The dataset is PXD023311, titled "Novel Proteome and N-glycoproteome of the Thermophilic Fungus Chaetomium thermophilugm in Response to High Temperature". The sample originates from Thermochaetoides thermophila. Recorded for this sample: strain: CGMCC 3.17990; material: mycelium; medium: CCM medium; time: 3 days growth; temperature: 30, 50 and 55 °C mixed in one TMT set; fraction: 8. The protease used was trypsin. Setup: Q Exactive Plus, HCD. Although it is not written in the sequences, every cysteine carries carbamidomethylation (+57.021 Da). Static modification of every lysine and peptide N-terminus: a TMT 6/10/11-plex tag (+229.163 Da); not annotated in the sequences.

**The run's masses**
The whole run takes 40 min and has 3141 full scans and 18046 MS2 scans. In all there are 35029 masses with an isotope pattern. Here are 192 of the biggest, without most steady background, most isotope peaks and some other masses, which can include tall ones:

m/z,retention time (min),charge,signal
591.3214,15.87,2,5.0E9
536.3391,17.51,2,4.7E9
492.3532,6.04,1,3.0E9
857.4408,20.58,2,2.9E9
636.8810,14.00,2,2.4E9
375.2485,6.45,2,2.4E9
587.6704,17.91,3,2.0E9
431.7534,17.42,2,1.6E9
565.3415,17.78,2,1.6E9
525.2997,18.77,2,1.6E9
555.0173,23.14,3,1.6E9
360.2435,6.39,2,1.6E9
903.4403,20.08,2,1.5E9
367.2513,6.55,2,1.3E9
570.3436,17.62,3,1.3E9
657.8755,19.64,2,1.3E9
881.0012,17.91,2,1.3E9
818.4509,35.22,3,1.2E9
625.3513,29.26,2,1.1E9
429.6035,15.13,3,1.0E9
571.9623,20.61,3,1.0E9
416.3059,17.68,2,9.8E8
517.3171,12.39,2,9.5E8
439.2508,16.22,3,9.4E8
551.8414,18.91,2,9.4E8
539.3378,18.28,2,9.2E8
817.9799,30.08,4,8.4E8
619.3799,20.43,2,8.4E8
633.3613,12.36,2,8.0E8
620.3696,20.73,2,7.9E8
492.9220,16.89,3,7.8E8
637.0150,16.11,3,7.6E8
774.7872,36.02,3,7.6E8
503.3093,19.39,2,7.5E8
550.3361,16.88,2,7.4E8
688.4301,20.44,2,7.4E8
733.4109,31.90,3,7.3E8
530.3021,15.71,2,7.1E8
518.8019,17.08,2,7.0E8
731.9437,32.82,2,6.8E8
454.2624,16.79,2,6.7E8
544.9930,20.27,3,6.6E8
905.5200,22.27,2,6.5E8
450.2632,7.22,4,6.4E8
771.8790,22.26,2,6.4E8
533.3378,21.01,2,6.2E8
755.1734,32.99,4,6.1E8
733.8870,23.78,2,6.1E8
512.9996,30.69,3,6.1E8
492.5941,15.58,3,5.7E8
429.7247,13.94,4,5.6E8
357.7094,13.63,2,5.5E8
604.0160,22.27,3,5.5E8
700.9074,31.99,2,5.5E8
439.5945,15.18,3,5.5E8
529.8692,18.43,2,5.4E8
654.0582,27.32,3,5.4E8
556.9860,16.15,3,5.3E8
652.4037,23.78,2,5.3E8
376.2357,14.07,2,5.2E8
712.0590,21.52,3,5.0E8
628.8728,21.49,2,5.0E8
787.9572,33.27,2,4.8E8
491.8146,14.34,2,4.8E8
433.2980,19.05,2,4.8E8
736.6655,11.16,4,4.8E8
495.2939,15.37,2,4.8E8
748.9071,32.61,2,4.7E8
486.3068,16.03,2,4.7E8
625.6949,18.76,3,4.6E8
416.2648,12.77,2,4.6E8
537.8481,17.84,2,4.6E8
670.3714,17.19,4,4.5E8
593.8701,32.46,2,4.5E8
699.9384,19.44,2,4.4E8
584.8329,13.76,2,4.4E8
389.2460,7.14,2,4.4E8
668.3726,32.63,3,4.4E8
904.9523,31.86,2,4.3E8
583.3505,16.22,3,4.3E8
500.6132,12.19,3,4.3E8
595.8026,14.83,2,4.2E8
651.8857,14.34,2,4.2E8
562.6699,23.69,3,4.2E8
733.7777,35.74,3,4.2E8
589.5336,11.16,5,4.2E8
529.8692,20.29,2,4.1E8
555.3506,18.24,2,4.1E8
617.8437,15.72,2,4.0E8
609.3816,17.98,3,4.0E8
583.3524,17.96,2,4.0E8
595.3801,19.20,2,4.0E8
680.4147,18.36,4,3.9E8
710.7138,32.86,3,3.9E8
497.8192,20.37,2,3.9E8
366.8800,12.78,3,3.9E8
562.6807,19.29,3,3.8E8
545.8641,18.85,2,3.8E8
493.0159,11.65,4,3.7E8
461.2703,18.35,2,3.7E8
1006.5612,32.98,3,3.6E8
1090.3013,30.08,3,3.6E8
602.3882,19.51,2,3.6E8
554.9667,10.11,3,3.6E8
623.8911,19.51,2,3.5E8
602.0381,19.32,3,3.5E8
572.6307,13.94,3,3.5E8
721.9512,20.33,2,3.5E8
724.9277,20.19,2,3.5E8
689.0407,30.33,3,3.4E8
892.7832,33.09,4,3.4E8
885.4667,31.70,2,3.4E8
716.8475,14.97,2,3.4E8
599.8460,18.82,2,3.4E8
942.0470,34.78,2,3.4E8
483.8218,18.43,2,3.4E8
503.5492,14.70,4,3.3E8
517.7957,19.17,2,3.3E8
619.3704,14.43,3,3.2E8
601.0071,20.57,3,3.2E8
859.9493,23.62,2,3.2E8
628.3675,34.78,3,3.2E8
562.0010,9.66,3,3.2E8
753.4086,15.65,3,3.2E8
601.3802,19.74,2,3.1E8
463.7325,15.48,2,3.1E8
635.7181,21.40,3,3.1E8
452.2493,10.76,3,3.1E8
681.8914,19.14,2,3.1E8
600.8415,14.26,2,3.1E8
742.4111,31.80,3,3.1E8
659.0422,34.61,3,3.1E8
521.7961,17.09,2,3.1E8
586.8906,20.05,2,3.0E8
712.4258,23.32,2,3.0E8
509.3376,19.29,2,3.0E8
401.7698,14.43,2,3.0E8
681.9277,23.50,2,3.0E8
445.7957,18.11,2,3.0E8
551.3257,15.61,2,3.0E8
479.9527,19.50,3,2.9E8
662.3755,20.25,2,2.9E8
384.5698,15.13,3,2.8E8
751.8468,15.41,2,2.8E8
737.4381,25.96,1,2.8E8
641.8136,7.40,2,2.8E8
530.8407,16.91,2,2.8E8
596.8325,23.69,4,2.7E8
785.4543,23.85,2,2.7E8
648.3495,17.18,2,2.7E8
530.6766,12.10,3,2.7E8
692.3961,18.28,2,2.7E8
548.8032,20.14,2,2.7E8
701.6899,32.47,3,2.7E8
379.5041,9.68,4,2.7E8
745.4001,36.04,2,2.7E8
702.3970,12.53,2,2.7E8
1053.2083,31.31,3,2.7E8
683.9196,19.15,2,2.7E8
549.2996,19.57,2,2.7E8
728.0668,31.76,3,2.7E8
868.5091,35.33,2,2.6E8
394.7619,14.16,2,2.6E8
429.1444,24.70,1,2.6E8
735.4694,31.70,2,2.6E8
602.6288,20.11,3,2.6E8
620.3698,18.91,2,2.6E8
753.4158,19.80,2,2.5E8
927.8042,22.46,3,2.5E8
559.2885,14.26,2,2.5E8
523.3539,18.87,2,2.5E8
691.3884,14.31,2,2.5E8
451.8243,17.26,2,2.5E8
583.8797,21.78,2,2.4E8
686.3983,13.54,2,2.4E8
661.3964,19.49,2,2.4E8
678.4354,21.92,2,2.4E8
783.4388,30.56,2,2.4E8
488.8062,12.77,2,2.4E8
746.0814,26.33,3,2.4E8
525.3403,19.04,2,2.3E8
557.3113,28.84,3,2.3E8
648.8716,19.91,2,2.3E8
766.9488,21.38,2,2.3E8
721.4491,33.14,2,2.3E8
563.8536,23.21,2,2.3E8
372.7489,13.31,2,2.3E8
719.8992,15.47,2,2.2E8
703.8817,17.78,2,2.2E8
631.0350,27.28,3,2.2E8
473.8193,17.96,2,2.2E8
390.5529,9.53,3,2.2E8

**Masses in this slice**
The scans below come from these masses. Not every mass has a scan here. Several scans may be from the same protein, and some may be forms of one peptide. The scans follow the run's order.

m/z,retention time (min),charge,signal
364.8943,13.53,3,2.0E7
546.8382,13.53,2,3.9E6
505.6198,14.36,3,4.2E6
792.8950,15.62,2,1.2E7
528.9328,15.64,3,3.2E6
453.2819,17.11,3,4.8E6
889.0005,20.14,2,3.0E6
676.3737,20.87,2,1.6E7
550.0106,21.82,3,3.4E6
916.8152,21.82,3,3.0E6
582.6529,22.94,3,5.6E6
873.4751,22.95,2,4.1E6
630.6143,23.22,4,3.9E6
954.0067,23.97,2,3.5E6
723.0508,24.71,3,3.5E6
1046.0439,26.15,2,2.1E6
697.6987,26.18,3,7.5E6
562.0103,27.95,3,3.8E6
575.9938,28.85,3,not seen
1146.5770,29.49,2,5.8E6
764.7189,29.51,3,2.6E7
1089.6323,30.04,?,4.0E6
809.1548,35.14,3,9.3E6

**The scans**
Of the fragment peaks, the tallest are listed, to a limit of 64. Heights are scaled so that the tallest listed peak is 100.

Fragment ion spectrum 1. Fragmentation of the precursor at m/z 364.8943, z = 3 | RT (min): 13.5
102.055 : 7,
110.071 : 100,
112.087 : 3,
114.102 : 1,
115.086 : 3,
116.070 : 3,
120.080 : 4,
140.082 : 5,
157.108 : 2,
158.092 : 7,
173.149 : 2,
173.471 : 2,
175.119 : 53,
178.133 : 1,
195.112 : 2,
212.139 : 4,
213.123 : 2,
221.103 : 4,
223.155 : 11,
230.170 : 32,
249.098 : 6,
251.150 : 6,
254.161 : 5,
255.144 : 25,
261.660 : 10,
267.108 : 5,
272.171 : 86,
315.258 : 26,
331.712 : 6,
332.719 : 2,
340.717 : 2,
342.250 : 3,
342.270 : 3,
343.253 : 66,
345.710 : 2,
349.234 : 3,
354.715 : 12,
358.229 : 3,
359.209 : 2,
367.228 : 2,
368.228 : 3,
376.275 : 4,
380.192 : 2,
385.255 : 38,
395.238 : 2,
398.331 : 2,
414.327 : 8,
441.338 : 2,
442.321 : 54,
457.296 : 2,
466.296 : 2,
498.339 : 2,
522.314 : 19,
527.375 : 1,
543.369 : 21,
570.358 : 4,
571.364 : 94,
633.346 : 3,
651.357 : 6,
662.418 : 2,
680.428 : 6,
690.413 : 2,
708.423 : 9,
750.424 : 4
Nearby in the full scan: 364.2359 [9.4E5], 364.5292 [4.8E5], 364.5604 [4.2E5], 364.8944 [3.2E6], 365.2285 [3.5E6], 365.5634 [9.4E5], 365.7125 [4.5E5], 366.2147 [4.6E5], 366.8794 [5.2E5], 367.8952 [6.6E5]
Possible sequences:
  IVEHIPR - 99%
Protein: Uncharacterized protein (CTHT_0058440, G0SCU3, Chaetomium thermophilum)
What each peak is:
y1+	175.119
y2+	272.171
y3+	385.255
y4+	522.314
y4++	261.660
y5+	651.357
y6+	750.424
b1+	343.253
b2+	442.321
b3+	571.364
b4+	708.423
b4++	354.715
y1-H2O+	157.108
y1-NH3+	158.092
y2-H2O+	254.161
y2-NH3+	255.144
y3-NH3+	368.228
y5-H2O+	633.346
b4-H2O+	690.413
b4-H2O++	345.710
a1+	315.258
a2+	414.327
a3+	543.369
a4+	680.428
int. HI-CO	223.155
int. EH-H2O	249.098
int. HI	251.150
int. EH	267.108
int. EHI	380.192
imm. E	102.055
imm. H	110.071
imm. R-NH3	112.087
cleaved tag	230.170

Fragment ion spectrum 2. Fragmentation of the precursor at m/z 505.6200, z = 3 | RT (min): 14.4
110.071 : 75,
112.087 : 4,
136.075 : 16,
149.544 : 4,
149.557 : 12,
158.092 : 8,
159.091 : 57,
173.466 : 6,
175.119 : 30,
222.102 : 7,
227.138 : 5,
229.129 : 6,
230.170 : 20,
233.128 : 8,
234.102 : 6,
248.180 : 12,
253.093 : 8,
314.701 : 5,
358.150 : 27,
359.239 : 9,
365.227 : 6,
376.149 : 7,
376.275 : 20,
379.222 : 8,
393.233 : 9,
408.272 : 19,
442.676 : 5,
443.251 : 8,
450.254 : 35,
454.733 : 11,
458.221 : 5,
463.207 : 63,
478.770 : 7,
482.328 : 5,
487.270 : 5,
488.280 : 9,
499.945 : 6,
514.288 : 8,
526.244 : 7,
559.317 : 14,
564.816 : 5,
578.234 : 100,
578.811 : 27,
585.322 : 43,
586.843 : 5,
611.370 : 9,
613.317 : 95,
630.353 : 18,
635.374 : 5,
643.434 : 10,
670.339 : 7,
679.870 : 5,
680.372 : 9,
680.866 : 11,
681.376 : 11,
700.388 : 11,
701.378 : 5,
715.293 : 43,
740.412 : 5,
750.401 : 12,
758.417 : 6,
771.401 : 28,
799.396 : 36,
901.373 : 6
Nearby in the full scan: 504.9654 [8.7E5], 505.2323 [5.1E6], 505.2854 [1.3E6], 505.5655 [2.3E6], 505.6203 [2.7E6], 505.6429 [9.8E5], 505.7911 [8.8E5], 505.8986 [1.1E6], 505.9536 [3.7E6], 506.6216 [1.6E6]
Possible sequences:
  RIEEQAAEAIR - 99%
Protein: Pre-mRNA-splicing factor CWC2 (CTHT_0028670, G0S7S7, Chaetomium thermophilum)
What each peak is:
y1+	175.119
y3+	359.239
y4+	488.280
y5+	559.317
y6+	630.353
y7+	758.417
b3++	314.701
b4++	379.222
b5++	443.251
b6++	478.770
b7++	514.288
b8++	578.811
y1-NH3+	158.092
b2-NH3+	482.328
b3-NH3+	611.370
b4-NH3+	740.412
precursor-NH3+++	499.945
imm. R-NH3	112.087
cleaved tag	230.170
Probably mixed in: YGYWHDGCAR/3 at m/z 505.23, with b2+ 450.254, y4+ 463.207, y5+ 578.234, b3+ 613.317, y6+ 715.293, b4+ 799.396, y7+ 901.373

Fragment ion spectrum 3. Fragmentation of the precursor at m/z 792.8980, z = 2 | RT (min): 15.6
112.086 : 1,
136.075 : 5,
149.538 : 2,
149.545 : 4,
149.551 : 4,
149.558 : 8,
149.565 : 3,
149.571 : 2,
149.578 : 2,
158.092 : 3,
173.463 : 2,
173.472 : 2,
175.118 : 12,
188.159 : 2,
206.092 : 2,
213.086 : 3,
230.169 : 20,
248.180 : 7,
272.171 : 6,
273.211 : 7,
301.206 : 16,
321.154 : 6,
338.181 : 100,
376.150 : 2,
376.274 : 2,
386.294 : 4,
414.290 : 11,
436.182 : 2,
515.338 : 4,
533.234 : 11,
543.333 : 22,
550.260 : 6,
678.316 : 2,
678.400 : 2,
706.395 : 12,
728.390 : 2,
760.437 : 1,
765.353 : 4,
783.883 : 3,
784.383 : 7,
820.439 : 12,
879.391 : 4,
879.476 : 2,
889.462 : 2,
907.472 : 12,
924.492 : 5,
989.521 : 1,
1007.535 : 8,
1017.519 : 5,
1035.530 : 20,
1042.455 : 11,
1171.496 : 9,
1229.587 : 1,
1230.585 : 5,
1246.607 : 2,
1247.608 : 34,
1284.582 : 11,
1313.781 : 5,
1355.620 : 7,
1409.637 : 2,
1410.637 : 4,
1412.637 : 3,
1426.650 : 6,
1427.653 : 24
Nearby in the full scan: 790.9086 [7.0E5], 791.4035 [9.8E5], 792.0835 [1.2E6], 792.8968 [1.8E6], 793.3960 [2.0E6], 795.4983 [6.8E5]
Possible sequences:
  ALEYNSQPDYR - 99%
Protein: Ketol-acid reductoisomerase, mitochondrial (CTHT_0051680, G0SDG3, Chaetomium thermophilum)
What each peak is:
y1+	175.118
y2+	338.181
y4+	550.260
y5+	678.316
y6+	765.353
y7+	879.391
y8+	1042.455
y9+	1171.496
y10+	1284.582
b1+	301.206
b2+	414.290
b3+	543.333
b4+	706.395
b5+	820.439
b6+	907.472
b7+	1035.530
b9+	1247.608
y1-NH3+	158.092
y2-NH3+	321.154
y3-NH3+	436.182
y4-NH3+	533.234
b6-H2O+	889.462
b7-H2O+	1017.519
b9-H2O+	1229.587
b9-NH3+	1230.585
a1+	273.211
a2+	386.294
a3+	515.338
a4+	678.400
a6+	879.476
a7+	1007.535
precursor-H2O++	783.883
precursor-NH3++	784.383
int. PD	213.086
int. PDY	376.150
imm. R-NH3	112.086
imm. Y	136.075
cleaved tag	230.169

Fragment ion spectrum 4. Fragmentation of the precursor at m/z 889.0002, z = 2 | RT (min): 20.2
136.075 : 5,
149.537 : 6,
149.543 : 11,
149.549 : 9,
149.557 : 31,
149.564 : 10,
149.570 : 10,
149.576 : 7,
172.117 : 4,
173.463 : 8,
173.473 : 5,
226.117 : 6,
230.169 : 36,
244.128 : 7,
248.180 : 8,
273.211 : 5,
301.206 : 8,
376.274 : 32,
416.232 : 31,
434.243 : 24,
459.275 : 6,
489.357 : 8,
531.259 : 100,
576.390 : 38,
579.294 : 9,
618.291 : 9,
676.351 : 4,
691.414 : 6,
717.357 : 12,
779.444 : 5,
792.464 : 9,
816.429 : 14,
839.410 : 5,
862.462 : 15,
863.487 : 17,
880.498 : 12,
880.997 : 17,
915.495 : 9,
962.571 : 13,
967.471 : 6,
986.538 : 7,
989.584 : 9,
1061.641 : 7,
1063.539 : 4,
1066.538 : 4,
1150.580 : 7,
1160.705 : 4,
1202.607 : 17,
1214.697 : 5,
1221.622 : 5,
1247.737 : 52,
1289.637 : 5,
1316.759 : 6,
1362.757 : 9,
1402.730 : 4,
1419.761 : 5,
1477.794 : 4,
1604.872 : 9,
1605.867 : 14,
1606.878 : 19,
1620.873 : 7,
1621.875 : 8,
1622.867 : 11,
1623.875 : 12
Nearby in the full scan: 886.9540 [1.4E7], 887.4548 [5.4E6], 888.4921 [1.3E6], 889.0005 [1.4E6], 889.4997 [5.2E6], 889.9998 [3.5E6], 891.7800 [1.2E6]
Possible sequences:
  ADNSVVVATDSIK - 90%
Protein: Uricase (CTHT_0071370, G0SFM4, Chaetomium thermophilum)
What each peak is:
y1+	376.274
y2+	489.357
y3+	576.390
y4+	691.414
y5+	792.464
y7+	962.571
y8+	1061.641
y9+	1160.705
y10+	1247.737
b1+	301.206
b2+	416.232
a1+	273.211
precursor-NH3++	880.498
cleaved tag	230.169
precursor-NH3++ isotope	880.997

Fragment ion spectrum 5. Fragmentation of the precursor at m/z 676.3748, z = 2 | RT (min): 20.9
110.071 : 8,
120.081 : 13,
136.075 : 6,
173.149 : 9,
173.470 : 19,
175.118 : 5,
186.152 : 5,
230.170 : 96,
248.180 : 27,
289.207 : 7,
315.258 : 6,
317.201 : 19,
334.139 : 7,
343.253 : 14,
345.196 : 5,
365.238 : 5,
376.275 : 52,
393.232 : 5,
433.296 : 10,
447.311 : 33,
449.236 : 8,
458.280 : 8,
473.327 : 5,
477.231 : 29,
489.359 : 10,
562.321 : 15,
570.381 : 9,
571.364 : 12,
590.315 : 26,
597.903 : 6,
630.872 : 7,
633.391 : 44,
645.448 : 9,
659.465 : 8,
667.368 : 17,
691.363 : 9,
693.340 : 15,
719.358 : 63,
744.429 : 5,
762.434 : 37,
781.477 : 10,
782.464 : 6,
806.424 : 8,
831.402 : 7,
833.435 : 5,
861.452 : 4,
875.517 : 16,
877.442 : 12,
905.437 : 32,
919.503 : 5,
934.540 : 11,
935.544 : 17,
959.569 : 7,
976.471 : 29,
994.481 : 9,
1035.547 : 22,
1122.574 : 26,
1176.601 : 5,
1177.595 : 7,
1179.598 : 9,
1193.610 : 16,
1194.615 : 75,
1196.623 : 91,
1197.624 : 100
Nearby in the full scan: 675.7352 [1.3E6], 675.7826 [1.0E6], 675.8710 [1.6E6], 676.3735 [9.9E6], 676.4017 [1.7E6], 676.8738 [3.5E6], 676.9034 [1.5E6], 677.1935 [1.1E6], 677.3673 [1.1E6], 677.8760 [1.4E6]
Possible sequences:
  SCIEWAK - 99%
Protein: PCI domain-containing protein (CTHT_0005900, G0RY95, Chaetomium thermophilum)
What each peak is:
y1+	376.275
y2+	447.311
y3+	633.391
y4+	762.434
y5+	875.517
y6+	1035.547
b1+	317.201
b2+	477.231
b3+	590.315
b4+	719.358
b5+	905.437
b6+	976.471
y4-H2O+	744.429
a1+	289.207
a2+	449.236
a3+	562.321
a4+	691.363
a5+	877.442
precursor-H2O++	667.368
cleaved tag	230.170

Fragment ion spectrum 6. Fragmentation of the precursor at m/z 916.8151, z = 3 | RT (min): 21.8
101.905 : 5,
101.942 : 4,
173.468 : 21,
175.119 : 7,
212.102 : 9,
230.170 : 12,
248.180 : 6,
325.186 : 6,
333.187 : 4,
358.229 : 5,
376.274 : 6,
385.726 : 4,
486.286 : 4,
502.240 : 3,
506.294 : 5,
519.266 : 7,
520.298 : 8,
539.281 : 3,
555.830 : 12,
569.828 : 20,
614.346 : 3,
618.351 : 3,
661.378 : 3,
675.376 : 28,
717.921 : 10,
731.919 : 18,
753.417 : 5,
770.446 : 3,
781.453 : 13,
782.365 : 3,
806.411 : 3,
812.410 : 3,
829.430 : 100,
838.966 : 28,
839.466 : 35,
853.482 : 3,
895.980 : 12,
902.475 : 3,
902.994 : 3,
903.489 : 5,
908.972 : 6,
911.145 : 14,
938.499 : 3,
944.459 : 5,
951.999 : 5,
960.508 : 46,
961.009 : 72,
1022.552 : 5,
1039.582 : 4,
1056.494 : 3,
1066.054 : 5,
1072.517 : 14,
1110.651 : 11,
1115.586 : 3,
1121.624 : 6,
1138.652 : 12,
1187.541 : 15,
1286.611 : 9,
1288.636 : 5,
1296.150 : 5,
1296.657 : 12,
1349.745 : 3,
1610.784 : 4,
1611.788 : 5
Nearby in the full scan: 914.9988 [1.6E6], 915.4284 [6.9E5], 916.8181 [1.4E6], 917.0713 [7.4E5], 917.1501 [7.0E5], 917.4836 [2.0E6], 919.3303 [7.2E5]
Possible sequences:
  QQQRPTAVPNLVDQDPNVWASR - 99%
Protein: MINDY deubiquitinase domain-containing protein (CTHT_0001620, G0RZ41, Chaetomium thermophilum)
What each peak is:
y1+	175.119
y3+	333.187
y4+	519.266
y7+	829.430
y8+	944.459
y9+	1072.517
y10+	1187.541
y11+	1286.611
y14+	1610.784
b1+	358.229
b2+	486.286
b3+	614.346
b4+	770.446
b4++	385.726
b7+	1039.582
b7++	520.298
b8+	1138.652
b8++	569.828
b9++	618.351
b10+	1349.745
b10++	675.376
b11++	731.919
b12++	781.453
b13++	838.966
b14++	902.994
b15++	960.508
b17++	1066.054
b18++	1115.586
y4-NH3+	502.240
y7-NH3+	812.410
b4-NH3+	753.417
b7-NH3+	1022.552
b8-NH3+	1121.624
b15-NH3++	951.999
a8+	1110.651
precursor-NH3+++	911.145
int. PN	212.102
int. PNL	325.186
int. PNLVD	539.281
cleaved tag	230.170
b13++ isotope	839.466
b14++ isotope	903.489
b15++ isotope	961.009
y14+ isotope	1611.788

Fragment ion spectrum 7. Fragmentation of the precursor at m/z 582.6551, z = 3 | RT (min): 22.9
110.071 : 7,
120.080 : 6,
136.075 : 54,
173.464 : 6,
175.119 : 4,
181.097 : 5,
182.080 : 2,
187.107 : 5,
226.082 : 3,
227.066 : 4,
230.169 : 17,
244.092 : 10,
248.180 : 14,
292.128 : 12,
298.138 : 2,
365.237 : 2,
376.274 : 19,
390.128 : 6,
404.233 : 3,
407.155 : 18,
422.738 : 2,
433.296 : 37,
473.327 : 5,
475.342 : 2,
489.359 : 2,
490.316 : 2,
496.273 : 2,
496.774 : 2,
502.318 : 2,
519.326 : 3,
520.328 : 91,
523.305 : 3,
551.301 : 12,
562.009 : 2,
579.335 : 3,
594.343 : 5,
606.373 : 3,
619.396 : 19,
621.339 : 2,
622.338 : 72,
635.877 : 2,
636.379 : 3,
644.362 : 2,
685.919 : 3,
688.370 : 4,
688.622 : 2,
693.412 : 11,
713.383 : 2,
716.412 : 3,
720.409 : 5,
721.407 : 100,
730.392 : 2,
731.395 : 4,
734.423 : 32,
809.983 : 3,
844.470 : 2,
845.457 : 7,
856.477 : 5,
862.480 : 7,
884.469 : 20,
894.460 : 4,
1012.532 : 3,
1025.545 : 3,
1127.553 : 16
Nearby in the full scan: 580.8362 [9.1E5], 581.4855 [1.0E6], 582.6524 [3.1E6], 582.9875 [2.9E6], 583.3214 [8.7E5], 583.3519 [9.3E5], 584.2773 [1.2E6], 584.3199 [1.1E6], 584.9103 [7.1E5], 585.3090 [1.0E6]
Possible sequences:
  SSFAVYQDVSGK - 99%
Protein: Ketol-acid reductoisomerase, mitochondrial (CTHT_0051680, G0SDG3, Chaetomium thermophilum)
What each peak is:
y1+	376.274
y2+	433.296
y3+	520.328
y4+	619.396
y5+	734.423
y6+	862.480
y7+	1025.545
b2+	404.233
b3+	551.301
b4+	622.338
b5+	721.407
b6+	884.469
b7+	1012.532
b8+	1127.553
y3-H2O+	502.318
y5-H2O+	716.412
y6-H2O+	844.470
y6-NH3+	845.457
y6-H2O++	422.738
a3+	523.305
a4+	594.343
a5+	693.412
a6+	856.477
int. VS	187.107
int. QD	244.092
int. YQ	292.128
int. YQD	407.155
imm. F	120.080
imm. Y	136.075
cleaved tag	230.169

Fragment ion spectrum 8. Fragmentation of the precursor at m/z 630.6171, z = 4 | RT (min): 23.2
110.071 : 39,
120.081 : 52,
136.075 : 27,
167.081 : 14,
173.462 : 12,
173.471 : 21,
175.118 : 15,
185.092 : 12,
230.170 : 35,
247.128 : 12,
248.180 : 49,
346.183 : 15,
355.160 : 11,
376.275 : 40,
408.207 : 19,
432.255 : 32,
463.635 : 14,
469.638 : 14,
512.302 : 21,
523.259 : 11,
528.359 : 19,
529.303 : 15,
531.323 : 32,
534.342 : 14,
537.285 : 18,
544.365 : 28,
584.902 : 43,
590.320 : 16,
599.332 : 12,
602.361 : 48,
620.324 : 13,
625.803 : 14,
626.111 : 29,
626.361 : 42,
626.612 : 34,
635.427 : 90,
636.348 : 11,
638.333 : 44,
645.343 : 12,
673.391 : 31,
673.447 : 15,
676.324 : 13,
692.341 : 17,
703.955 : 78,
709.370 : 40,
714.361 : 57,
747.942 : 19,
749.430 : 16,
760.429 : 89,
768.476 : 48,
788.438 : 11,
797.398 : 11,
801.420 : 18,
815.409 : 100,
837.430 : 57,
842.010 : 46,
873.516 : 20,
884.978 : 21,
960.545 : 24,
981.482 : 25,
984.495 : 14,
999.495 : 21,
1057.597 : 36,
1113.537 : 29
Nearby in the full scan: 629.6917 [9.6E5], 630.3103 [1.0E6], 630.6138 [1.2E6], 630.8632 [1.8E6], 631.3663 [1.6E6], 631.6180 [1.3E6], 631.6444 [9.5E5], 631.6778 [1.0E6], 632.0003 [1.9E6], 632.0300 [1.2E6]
Possible sequences:
  GSYTAQFEHTILIRPTVK - 90%
Protein: Methionine aminopeptidase 2 (CTHT_0063100, G0SEA9, Chaetomium thermophilum)
What each peak is:
y1+	376.275
y4+	673.447
y7++	528.359
y8++	584.902
y9++	635.427
y10++	703.955
y10+++	469.638
y11++	768.476
y12++	842.010
b3+	537.285
b4+	638.333
b5+	709.370
b6+	837.430
b7+	984.495
b8+	1113.537
b9++	625.803
b10++	676.324
b4-H2O+	620.324
precursor-H2O++++	626.111
precursor-NH3++++	626.361
imm. H	110.071
imm. F	120.081
imm. Y	136.075
cleaved tag	230.170
precursor-NH3++++ isotope	626.612

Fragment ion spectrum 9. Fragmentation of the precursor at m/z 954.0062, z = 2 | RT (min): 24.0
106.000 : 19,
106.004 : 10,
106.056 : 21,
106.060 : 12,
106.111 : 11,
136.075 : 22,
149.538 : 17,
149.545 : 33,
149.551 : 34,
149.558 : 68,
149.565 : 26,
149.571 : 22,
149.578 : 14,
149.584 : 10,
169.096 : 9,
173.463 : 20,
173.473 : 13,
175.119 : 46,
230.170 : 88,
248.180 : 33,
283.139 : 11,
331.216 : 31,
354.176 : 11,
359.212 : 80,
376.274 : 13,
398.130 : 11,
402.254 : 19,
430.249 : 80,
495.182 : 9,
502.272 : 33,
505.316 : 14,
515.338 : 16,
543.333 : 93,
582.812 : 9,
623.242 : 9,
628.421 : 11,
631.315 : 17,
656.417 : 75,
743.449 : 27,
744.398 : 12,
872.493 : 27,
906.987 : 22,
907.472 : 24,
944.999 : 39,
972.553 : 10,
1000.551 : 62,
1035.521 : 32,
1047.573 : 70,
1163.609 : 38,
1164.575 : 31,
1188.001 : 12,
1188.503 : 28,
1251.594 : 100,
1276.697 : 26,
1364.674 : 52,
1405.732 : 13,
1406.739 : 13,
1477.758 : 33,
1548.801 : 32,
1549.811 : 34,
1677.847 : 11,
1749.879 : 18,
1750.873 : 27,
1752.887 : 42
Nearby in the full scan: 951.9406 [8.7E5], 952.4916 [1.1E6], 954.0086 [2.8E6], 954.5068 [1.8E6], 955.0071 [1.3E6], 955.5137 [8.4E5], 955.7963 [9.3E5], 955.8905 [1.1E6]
Possible sequences:
  EALLSEQYIEQQAR - 99%
Protein: MINDY deubiquitinase domain-containing protein (CTHT_0001620, G0RZ41, Chaetomium thermophilum)
What each peak is:
y1+	175.119
y4+	502.272
y5+	631.315
y6+	744.398
y8+	1035.521
y10+	1251.594
y11+	1364.674
y12+	1477.758
y13+	1548.801
b1+	359.212
b2+	430.249
b3+	543.333
b4+	656.417
b5+	743.449
b6+	872.493
b7+	1000.551
b8+	1163.609
b9+	1276.697
b10+	1405.732
a1+	331.216
a2+	402.254
a3+	515.338
a4+	628.421
a7+	972.553
precursor-H2O++	944.999
imm. Y	136.075
cleaved tag	230.170
b10+ isotope	1406.739
y13+ isotope	1549.811

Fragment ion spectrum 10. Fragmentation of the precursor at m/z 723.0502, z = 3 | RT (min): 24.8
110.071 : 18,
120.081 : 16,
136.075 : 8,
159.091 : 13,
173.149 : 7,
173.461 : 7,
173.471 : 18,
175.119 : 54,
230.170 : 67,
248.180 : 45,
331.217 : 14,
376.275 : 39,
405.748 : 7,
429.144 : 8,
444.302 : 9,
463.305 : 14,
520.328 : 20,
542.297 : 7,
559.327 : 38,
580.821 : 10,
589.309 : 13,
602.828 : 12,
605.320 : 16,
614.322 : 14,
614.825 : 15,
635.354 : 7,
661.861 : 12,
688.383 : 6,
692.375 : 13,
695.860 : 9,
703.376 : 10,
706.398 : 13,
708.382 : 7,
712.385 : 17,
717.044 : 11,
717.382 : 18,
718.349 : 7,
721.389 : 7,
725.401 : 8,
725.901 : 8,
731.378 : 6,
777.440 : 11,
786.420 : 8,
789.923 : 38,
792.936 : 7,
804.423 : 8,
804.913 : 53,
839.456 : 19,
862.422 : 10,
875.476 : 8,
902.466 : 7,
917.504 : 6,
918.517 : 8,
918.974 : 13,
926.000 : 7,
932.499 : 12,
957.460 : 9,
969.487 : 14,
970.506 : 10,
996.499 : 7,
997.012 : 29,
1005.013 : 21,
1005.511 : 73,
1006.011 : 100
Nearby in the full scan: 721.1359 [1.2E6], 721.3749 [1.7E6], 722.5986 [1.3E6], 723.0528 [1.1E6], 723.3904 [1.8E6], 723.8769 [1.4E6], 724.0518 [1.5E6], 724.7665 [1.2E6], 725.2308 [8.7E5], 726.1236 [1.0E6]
Possible sequences:
  TIDFAGQ[Deamidated]KEEVWER - 98%
Protein: Ketol-acid reductoisomerase, mitochondrial (CTHT_0051680, G0SDG3, Chaetomium thermophilum)
What each peak is:
y1+	175.119
y4+	589.309
y5+	718.349
y7++	602.828
y9++	695.860
y10++	731.378
y11++	804.913
y12++	862.422
y13++	918.974
b1+	331.217
b2+	444.302
b3+	559.327
b4+	706.398
b5+	777.440
b9++	725.401
b10++	789.923
b11++	839.456
b12++	932.499
b13++	997.012
b4-H2O+	688.383
precursor-H2O+++	717.044
precursor-NH3+++	717.382
imm. F	120.081
imm. W	159.091
cleaved tag	230.170
b9++ isotope	725.901

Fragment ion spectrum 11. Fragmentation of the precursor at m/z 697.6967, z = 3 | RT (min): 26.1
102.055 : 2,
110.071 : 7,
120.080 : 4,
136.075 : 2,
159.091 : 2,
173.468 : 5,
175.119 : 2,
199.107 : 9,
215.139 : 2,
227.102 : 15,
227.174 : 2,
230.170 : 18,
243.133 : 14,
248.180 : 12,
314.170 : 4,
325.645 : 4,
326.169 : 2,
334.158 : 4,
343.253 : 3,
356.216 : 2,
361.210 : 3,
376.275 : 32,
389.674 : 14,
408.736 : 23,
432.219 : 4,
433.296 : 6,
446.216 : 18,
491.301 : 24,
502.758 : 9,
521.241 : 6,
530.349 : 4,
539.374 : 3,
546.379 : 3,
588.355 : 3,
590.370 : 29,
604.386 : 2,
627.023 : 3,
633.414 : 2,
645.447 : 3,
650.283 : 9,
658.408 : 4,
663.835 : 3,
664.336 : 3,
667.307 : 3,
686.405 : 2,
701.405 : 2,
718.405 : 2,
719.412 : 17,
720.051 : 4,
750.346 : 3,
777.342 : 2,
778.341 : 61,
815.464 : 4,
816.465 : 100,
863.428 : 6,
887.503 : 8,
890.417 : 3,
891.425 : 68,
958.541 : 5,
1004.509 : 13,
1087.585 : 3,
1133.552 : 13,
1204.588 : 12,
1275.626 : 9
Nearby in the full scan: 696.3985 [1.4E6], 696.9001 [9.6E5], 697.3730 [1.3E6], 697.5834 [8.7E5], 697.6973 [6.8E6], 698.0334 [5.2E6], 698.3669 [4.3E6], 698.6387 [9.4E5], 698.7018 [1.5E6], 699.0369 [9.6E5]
Possible sequences:
  MCEQILEAAPEVDK - 99%
Protein: Uricase (CTHT_0071370, G0SFM4, Chaetomium thermophilum)
What each peak is:
y1+	376.275
y2+	491.301
y3+	590.370
y4+	719.412
y5+	816.465
y5++	408.736
y6+	887.503
y7+	958.541
y8+	1087.585
b1+	361.210
b2+	521.241
b3+	650.283
b4+	778.341
b5+	891.425
b6+	1004.509
b7+	1133.552
b8+	1204.588
b9+	1275.626
y4-H2O+	701.405
a4+	750.346
a5+	863.428
int. PE-CO	199.107
int. LE-CO	215.139
int. PE	227.102
int. IL	227.174
int. LE	243.133
int. LEA	314.170
int. PEV	326.169
int. ILE	356.216
imm. E	102.055
cleaved tag	230.170

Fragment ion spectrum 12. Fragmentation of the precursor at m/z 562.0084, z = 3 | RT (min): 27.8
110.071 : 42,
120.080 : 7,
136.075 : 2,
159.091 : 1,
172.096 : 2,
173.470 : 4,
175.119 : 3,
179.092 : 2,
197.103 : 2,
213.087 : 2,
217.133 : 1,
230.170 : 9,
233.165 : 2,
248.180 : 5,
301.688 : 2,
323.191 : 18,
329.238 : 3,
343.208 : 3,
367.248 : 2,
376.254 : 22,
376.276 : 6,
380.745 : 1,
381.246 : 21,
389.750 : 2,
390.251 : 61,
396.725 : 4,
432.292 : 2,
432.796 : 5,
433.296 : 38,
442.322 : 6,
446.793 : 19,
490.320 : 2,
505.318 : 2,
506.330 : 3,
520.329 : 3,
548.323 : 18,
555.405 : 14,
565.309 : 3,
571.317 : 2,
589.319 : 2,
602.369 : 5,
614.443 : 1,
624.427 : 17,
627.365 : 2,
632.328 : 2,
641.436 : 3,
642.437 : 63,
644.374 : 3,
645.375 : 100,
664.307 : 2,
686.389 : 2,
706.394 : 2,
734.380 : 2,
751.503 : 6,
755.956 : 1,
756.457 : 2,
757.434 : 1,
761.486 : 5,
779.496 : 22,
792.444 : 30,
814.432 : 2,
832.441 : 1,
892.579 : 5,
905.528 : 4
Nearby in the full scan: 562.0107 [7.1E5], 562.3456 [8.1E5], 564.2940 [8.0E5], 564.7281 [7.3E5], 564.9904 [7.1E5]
Possible sequences:
  VLISHLFPDGK - 99%
Protein: Methionine aminopeptidase 2 (CTHT_0063100, G0SEA9, Chaetomium thermophilum)
What each peak is:
y1+	376.276
y2+	433.296
y3+	548.323
y4+	645.375
y4++	323.191
y5+	792.444
y5++	396.725
y6+	905.528
y8++	565.309
b1+	329.238
b2+	442.322
b3+	555.405
b4+	642.437
b5+	779.496
b5++	390.251
b6+	892.579
b6++	446.793
b7++	520.329
y4-H2O+	627.365
b4-H2O+	624.427
b5-H2O+	761.486
b5-H2O++	381.246
a4+	614.443
a5+	751.503
int. PD	213.087
imm. H	110.071
imm. F	120.080
cleaved tag	230.170

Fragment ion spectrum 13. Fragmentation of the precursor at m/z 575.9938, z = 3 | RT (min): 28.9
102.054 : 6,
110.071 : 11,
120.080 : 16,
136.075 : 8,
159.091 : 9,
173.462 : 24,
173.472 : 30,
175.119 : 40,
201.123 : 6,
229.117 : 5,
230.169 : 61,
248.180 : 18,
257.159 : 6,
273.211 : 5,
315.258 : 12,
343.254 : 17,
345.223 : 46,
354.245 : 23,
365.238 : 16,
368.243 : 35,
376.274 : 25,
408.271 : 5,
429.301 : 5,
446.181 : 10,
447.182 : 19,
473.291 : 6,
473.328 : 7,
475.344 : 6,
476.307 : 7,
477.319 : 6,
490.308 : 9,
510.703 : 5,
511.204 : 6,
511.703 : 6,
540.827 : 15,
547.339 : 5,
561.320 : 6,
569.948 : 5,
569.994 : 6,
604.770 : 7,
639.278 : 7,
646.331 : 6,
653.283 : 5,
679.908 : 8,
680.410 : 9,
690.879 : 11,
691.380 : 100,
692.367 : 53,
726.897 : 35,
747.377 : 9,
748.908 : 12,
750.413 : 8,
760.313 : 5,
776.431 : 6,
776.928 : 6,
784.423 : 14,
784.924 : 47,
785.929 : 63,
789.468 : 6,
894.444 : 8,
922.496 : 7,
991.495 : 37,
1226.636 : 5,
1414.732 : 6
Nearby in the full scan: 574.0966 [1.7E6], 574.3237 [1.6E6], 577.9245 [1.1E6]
Possible sequences: not identified

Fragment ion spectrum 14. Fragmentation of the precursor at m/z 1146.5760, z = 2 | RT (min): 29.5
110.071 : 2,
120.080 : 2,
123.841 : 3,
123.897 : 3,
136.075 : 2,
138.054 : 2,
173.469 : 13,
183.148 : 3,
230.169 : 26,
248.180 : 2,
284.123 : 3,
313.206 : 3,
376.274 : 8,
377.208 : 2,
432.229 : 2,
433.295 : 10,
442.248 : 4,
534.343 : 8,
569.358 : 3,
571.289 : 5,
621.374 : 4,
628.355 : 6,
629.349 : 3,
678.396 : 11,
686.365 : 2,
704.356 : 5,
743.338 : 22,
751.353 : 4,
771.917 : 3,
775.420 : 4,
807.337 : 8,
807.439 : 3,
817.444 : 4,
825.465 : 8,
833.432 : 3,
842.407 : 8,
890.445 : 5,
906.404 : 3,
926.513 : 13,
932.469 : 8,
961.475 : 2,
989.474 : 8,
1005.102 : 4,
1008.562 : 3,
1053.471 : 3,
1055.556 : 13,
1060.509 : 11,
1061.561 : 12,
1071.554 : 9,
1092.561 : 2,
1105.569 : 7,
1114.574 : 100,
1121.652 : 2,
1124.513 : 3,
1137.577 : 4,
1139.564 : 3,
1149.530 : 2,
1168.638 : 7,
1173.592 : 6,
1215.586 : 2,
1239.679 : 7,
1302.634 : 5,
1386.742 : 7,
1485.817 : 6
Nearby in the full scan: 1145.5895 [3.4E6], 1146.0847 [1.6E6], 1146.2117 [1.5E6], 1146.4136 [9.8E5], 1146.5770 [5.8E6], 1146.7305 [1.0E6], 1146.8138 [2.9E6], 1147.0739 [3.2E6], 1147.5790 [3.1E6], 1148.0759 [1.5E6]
Possible sequences:
  M[Oxidation]EEGDVFAIETFGSTGK - 99%
Protein: Methionine aminopeptidase 2 (CTHT_0063100, G0SEA9, Chaetomium thermophilum)
What each peak is:
y1+	376.274
y2+	433.295
y3+	534.343
y4+	621.374
y5+	678.396
y6+	825.465
y7+	926.513
y8+	1055.556
y9+	1168.638
y10+	1239.679
y11+	1386.742
y12+	1485.817
b1+	377.208
b5+	807.337
b6+	906.404
b7+	1053.471
b8+	1124.513
b2-CH4SO+	442.248
b3-CH4SO+	571.289
b5-CH4SO+	743.338
b6-CH4SO+	842.407
b7-CH4SO+	989.474
b8-CH4SO+	1060.509
b9-CH4SO+	1173.592
b10-CH4SO+	1302.634
precursor-CH4SO++	1114.574
precursor-H2O++	1137.577
imm. F	120.080
cleaved tag	230.169

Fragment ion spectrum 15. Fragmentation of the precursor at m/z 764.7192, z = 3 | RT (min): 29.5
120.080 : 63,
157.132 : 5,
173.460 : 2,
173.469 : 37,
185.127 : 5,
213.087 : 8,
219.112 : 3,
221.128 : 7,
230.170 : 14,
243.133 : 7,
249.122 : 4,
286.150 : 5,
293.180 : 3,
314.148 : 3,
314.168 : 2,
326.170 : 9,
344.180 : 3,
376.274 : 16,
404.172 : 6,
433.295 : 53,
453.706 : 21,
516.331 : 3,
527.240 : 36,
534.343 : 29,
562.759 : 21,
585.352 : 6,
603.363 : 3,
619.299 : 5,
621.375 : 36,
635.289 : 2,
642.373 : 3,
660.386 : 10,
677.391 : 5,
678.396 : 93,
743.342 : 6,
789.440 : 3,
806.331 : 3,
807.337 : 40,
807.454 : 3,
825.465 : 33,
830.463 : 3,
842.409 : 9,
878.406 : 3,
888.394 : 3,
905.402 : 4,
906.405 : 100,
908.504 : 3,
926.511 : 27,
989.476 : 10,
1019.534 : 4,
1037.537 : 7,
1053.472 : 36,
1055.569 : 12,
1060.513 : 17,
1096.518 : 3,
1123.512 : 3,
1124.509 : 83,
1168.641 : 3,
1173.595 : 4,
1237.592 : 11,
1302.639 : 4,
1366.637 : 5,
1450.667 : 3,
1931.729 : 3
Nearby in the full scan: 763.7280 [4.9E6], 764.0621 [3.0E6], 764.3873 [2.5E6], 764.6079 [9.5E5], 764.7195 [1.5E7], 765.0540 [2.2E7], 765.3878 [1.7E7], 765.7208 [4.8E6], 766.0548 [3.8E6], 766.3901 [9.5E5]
Same neutral mass as scan 14, in a different charge state and at about the same time. The peaks in common include that scan's y1+, y2+, y3+, y4+, y5+, y6+, y7+ and y9+.
Possible sequences:
  M[Oxidation]EEGDVFAIETFGSTGK - 99%
Protein: Methionine aminopeptidase 2 (CTHT_0063100, G0SEA9, Chaetomium thermophilum)
What each peak is:
y1+	376.274
y2+	433.295
y3+	534.343
y4+	621.375
y5+	678.396
y6+	825.465
y7+	926.511
y9+	1168.641
b3+	635.289
b5+	807.337
b6+	906.405
b7+	1053.472
b8+	1124.509
b9+	1237.592
b10+	1366.637
y3-H2O+	516.331
y4-H2O+	603.363
y5-H2O+	660.386
y6-H2O+	807.454
y7-H2O+	908.504
y8-H2O+	1037.537
b5-CH4SO+	743.342
b6-CH4SO+	842.409
b6-H2O+	888.394
b7-CH4SO+	989.476
b8-CH4SO+	1060.513
b9-CH4SO+	1173.595
b10-CH4SO+	1302.639
a6+	878.406
a8+	1096.518
int. AI-CO	157.132
int. AI	185.127
int. FA	219.112
int. TF-CO	221.128
int. IE	243.133
int. TF	249.122
int. AIE	314.168
int. IET-H2O	326.170
int. IET	344.180
imm. F	120.080
cleaved tag	230.170

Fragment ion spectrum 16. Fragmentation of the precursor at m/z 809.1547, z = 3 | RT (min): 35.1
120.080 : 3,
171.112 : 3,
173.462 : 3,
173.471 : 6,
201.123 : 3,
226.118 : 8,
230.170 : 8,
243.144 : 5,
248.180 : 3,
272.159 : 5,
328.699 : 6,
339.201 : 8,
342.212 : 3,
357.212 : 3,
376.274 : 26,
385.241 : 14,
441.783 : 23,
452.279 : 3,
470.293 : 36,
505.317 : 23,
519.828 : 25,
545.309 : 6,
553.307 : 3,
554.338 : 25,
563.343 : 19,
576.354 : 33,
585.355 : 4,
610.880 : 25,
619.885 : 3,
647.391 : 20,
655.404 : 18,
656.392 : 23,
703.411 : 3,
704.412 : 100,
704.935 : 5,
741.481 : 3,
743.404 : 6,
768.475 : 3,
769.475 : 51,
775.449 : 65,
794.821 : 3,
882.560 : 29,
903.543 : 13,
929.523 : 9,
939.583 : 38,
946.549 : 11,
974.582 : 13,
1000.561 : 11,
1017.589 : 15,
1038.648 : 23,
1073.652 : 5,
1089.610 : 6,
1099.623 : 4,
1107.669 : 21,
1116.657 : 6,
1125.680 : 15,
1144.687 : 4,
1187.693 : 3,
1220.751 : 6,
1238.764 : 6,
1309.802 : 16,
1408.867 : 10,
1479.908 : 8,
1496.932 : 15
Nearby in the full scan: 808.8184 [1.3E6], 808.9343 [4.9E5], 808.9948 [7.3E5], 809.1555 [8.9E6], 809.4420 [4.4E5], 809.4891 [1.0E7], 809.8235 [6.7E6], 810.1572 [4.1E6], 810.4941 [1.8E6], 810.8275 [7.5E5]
Possible sequences: unknown

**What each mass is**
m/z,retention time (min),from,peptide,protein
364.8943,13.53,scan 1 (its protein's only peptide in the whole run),IVEHIPR,Uncharacterized protein (G0SCU3) (rests on one peptide)
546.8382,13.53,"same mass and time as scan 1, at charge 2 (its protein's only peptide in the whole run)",IVEHIPR,Uncharacterized protein (G0SCU3) (rests on one peptide)
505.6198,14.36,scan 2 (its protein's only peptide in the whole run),RIEEQAAEAIR,Pre-mRNA-splicing factor CWC2 (G0S7S7) (rests on one peptide)
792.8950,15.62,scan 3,ALEYNSQPDYR,"Ketol-acid reductoisomerase, mitochondrial (G0SDG3)"
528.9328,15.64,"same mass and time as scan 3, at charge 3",ALEYNSQPDYR,"Ketol-acid reductoisomerase, mitochondrial (G0SDG3)"
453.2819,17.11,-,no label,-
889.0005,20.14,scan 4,ADNSVVVATDSIK,Uricase (G0SFM4)
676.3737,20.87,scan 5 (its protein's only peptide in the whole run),SCIEWAK,PCI domain-containing protein (G0RY95) (rests on one peptide)
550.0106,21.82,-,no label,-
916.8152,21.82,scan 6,QQQRPTAVPNLVDQDPNVWASR,MINDY deubiquitinase domain-containing protein (G0RZ41)
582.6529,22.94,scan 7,SSFAVYQDVSGK,"Ketol-acid reductoisomerase, mitochondrial (G0SDG3)"
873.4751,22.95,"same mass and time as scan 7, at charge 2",SSFAVYQDVSGK,"Ketol-acid reductoisomerase, mitochondrial (G0SDG3)"
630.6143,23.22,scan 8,GSYTAQFEHTILIRPTVK,Methionine aminopeptidase 2 (G0SEA9)
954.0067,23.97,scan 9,EALLSEQYIEQQAR,MINDY deubiquitinase domain-containing protein (G0RZ41)
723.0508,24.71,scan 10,TIDFAGQ[Deamidated]KEEVWER,"Ketol-acid reductoisomerase, mitochondrial (G0SDG3)"
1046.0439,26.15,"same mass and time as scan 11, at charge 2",MCEQILEAAPEVDK,Uricase (G0SFM4)
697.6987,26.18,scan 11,MCEQILEAAPEVDK,Uricase (G0SFM4)
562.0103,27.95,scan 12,VLISHLFPDGK,Methionine aminopeptidase 2 (G0SEA9)
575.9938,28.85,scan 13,no label,-
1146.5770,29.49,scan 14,M[Oxidation]EEGDVFAIETFGSTGK,Methionine aminopeptidase 2 (G0SEA9)
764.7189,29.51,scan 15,M[Oxidation]EEGDVFAIETFGSTGK,Methionine aminopeptidase 2 (G0SEA9)
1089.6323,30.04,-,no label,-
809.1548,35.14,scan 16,no label,-

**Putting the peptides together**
- Scans 3, 7 and 10: 3 peptides of Ketol-acid reductoisomerase, mitochondrial (CTHT_0051680, G0SDG3, Chaetomium thermophilum). These scans cover residues 59-72, 224-235 and 364-374 of its 405 residues.
- Scans 4 and 11: 2 peptides of Uricase (CTHT_0071370, G0SFM4, Chaetomium thermophilum). These scans cover residues 50-62 and 234-247 of its 295 residues.
- Scans 6 and 9: 2 peptides of MINDY deubiquitinase domain-containing protein (CTHT_0001620, G0RZ41, Chaetomium thermophilum). These scans cover residues 314-335 and 911-924 of its 1098 residues.
- Scans 8, 12, 14 and 15: 3 peptides of Methionine aminopeptidase 2 (CTHT_0063100, G0SEA9, Chaetomium thermophilum). These scans cover residues 83-93, 321-337 and 418-435 of its 444 residues.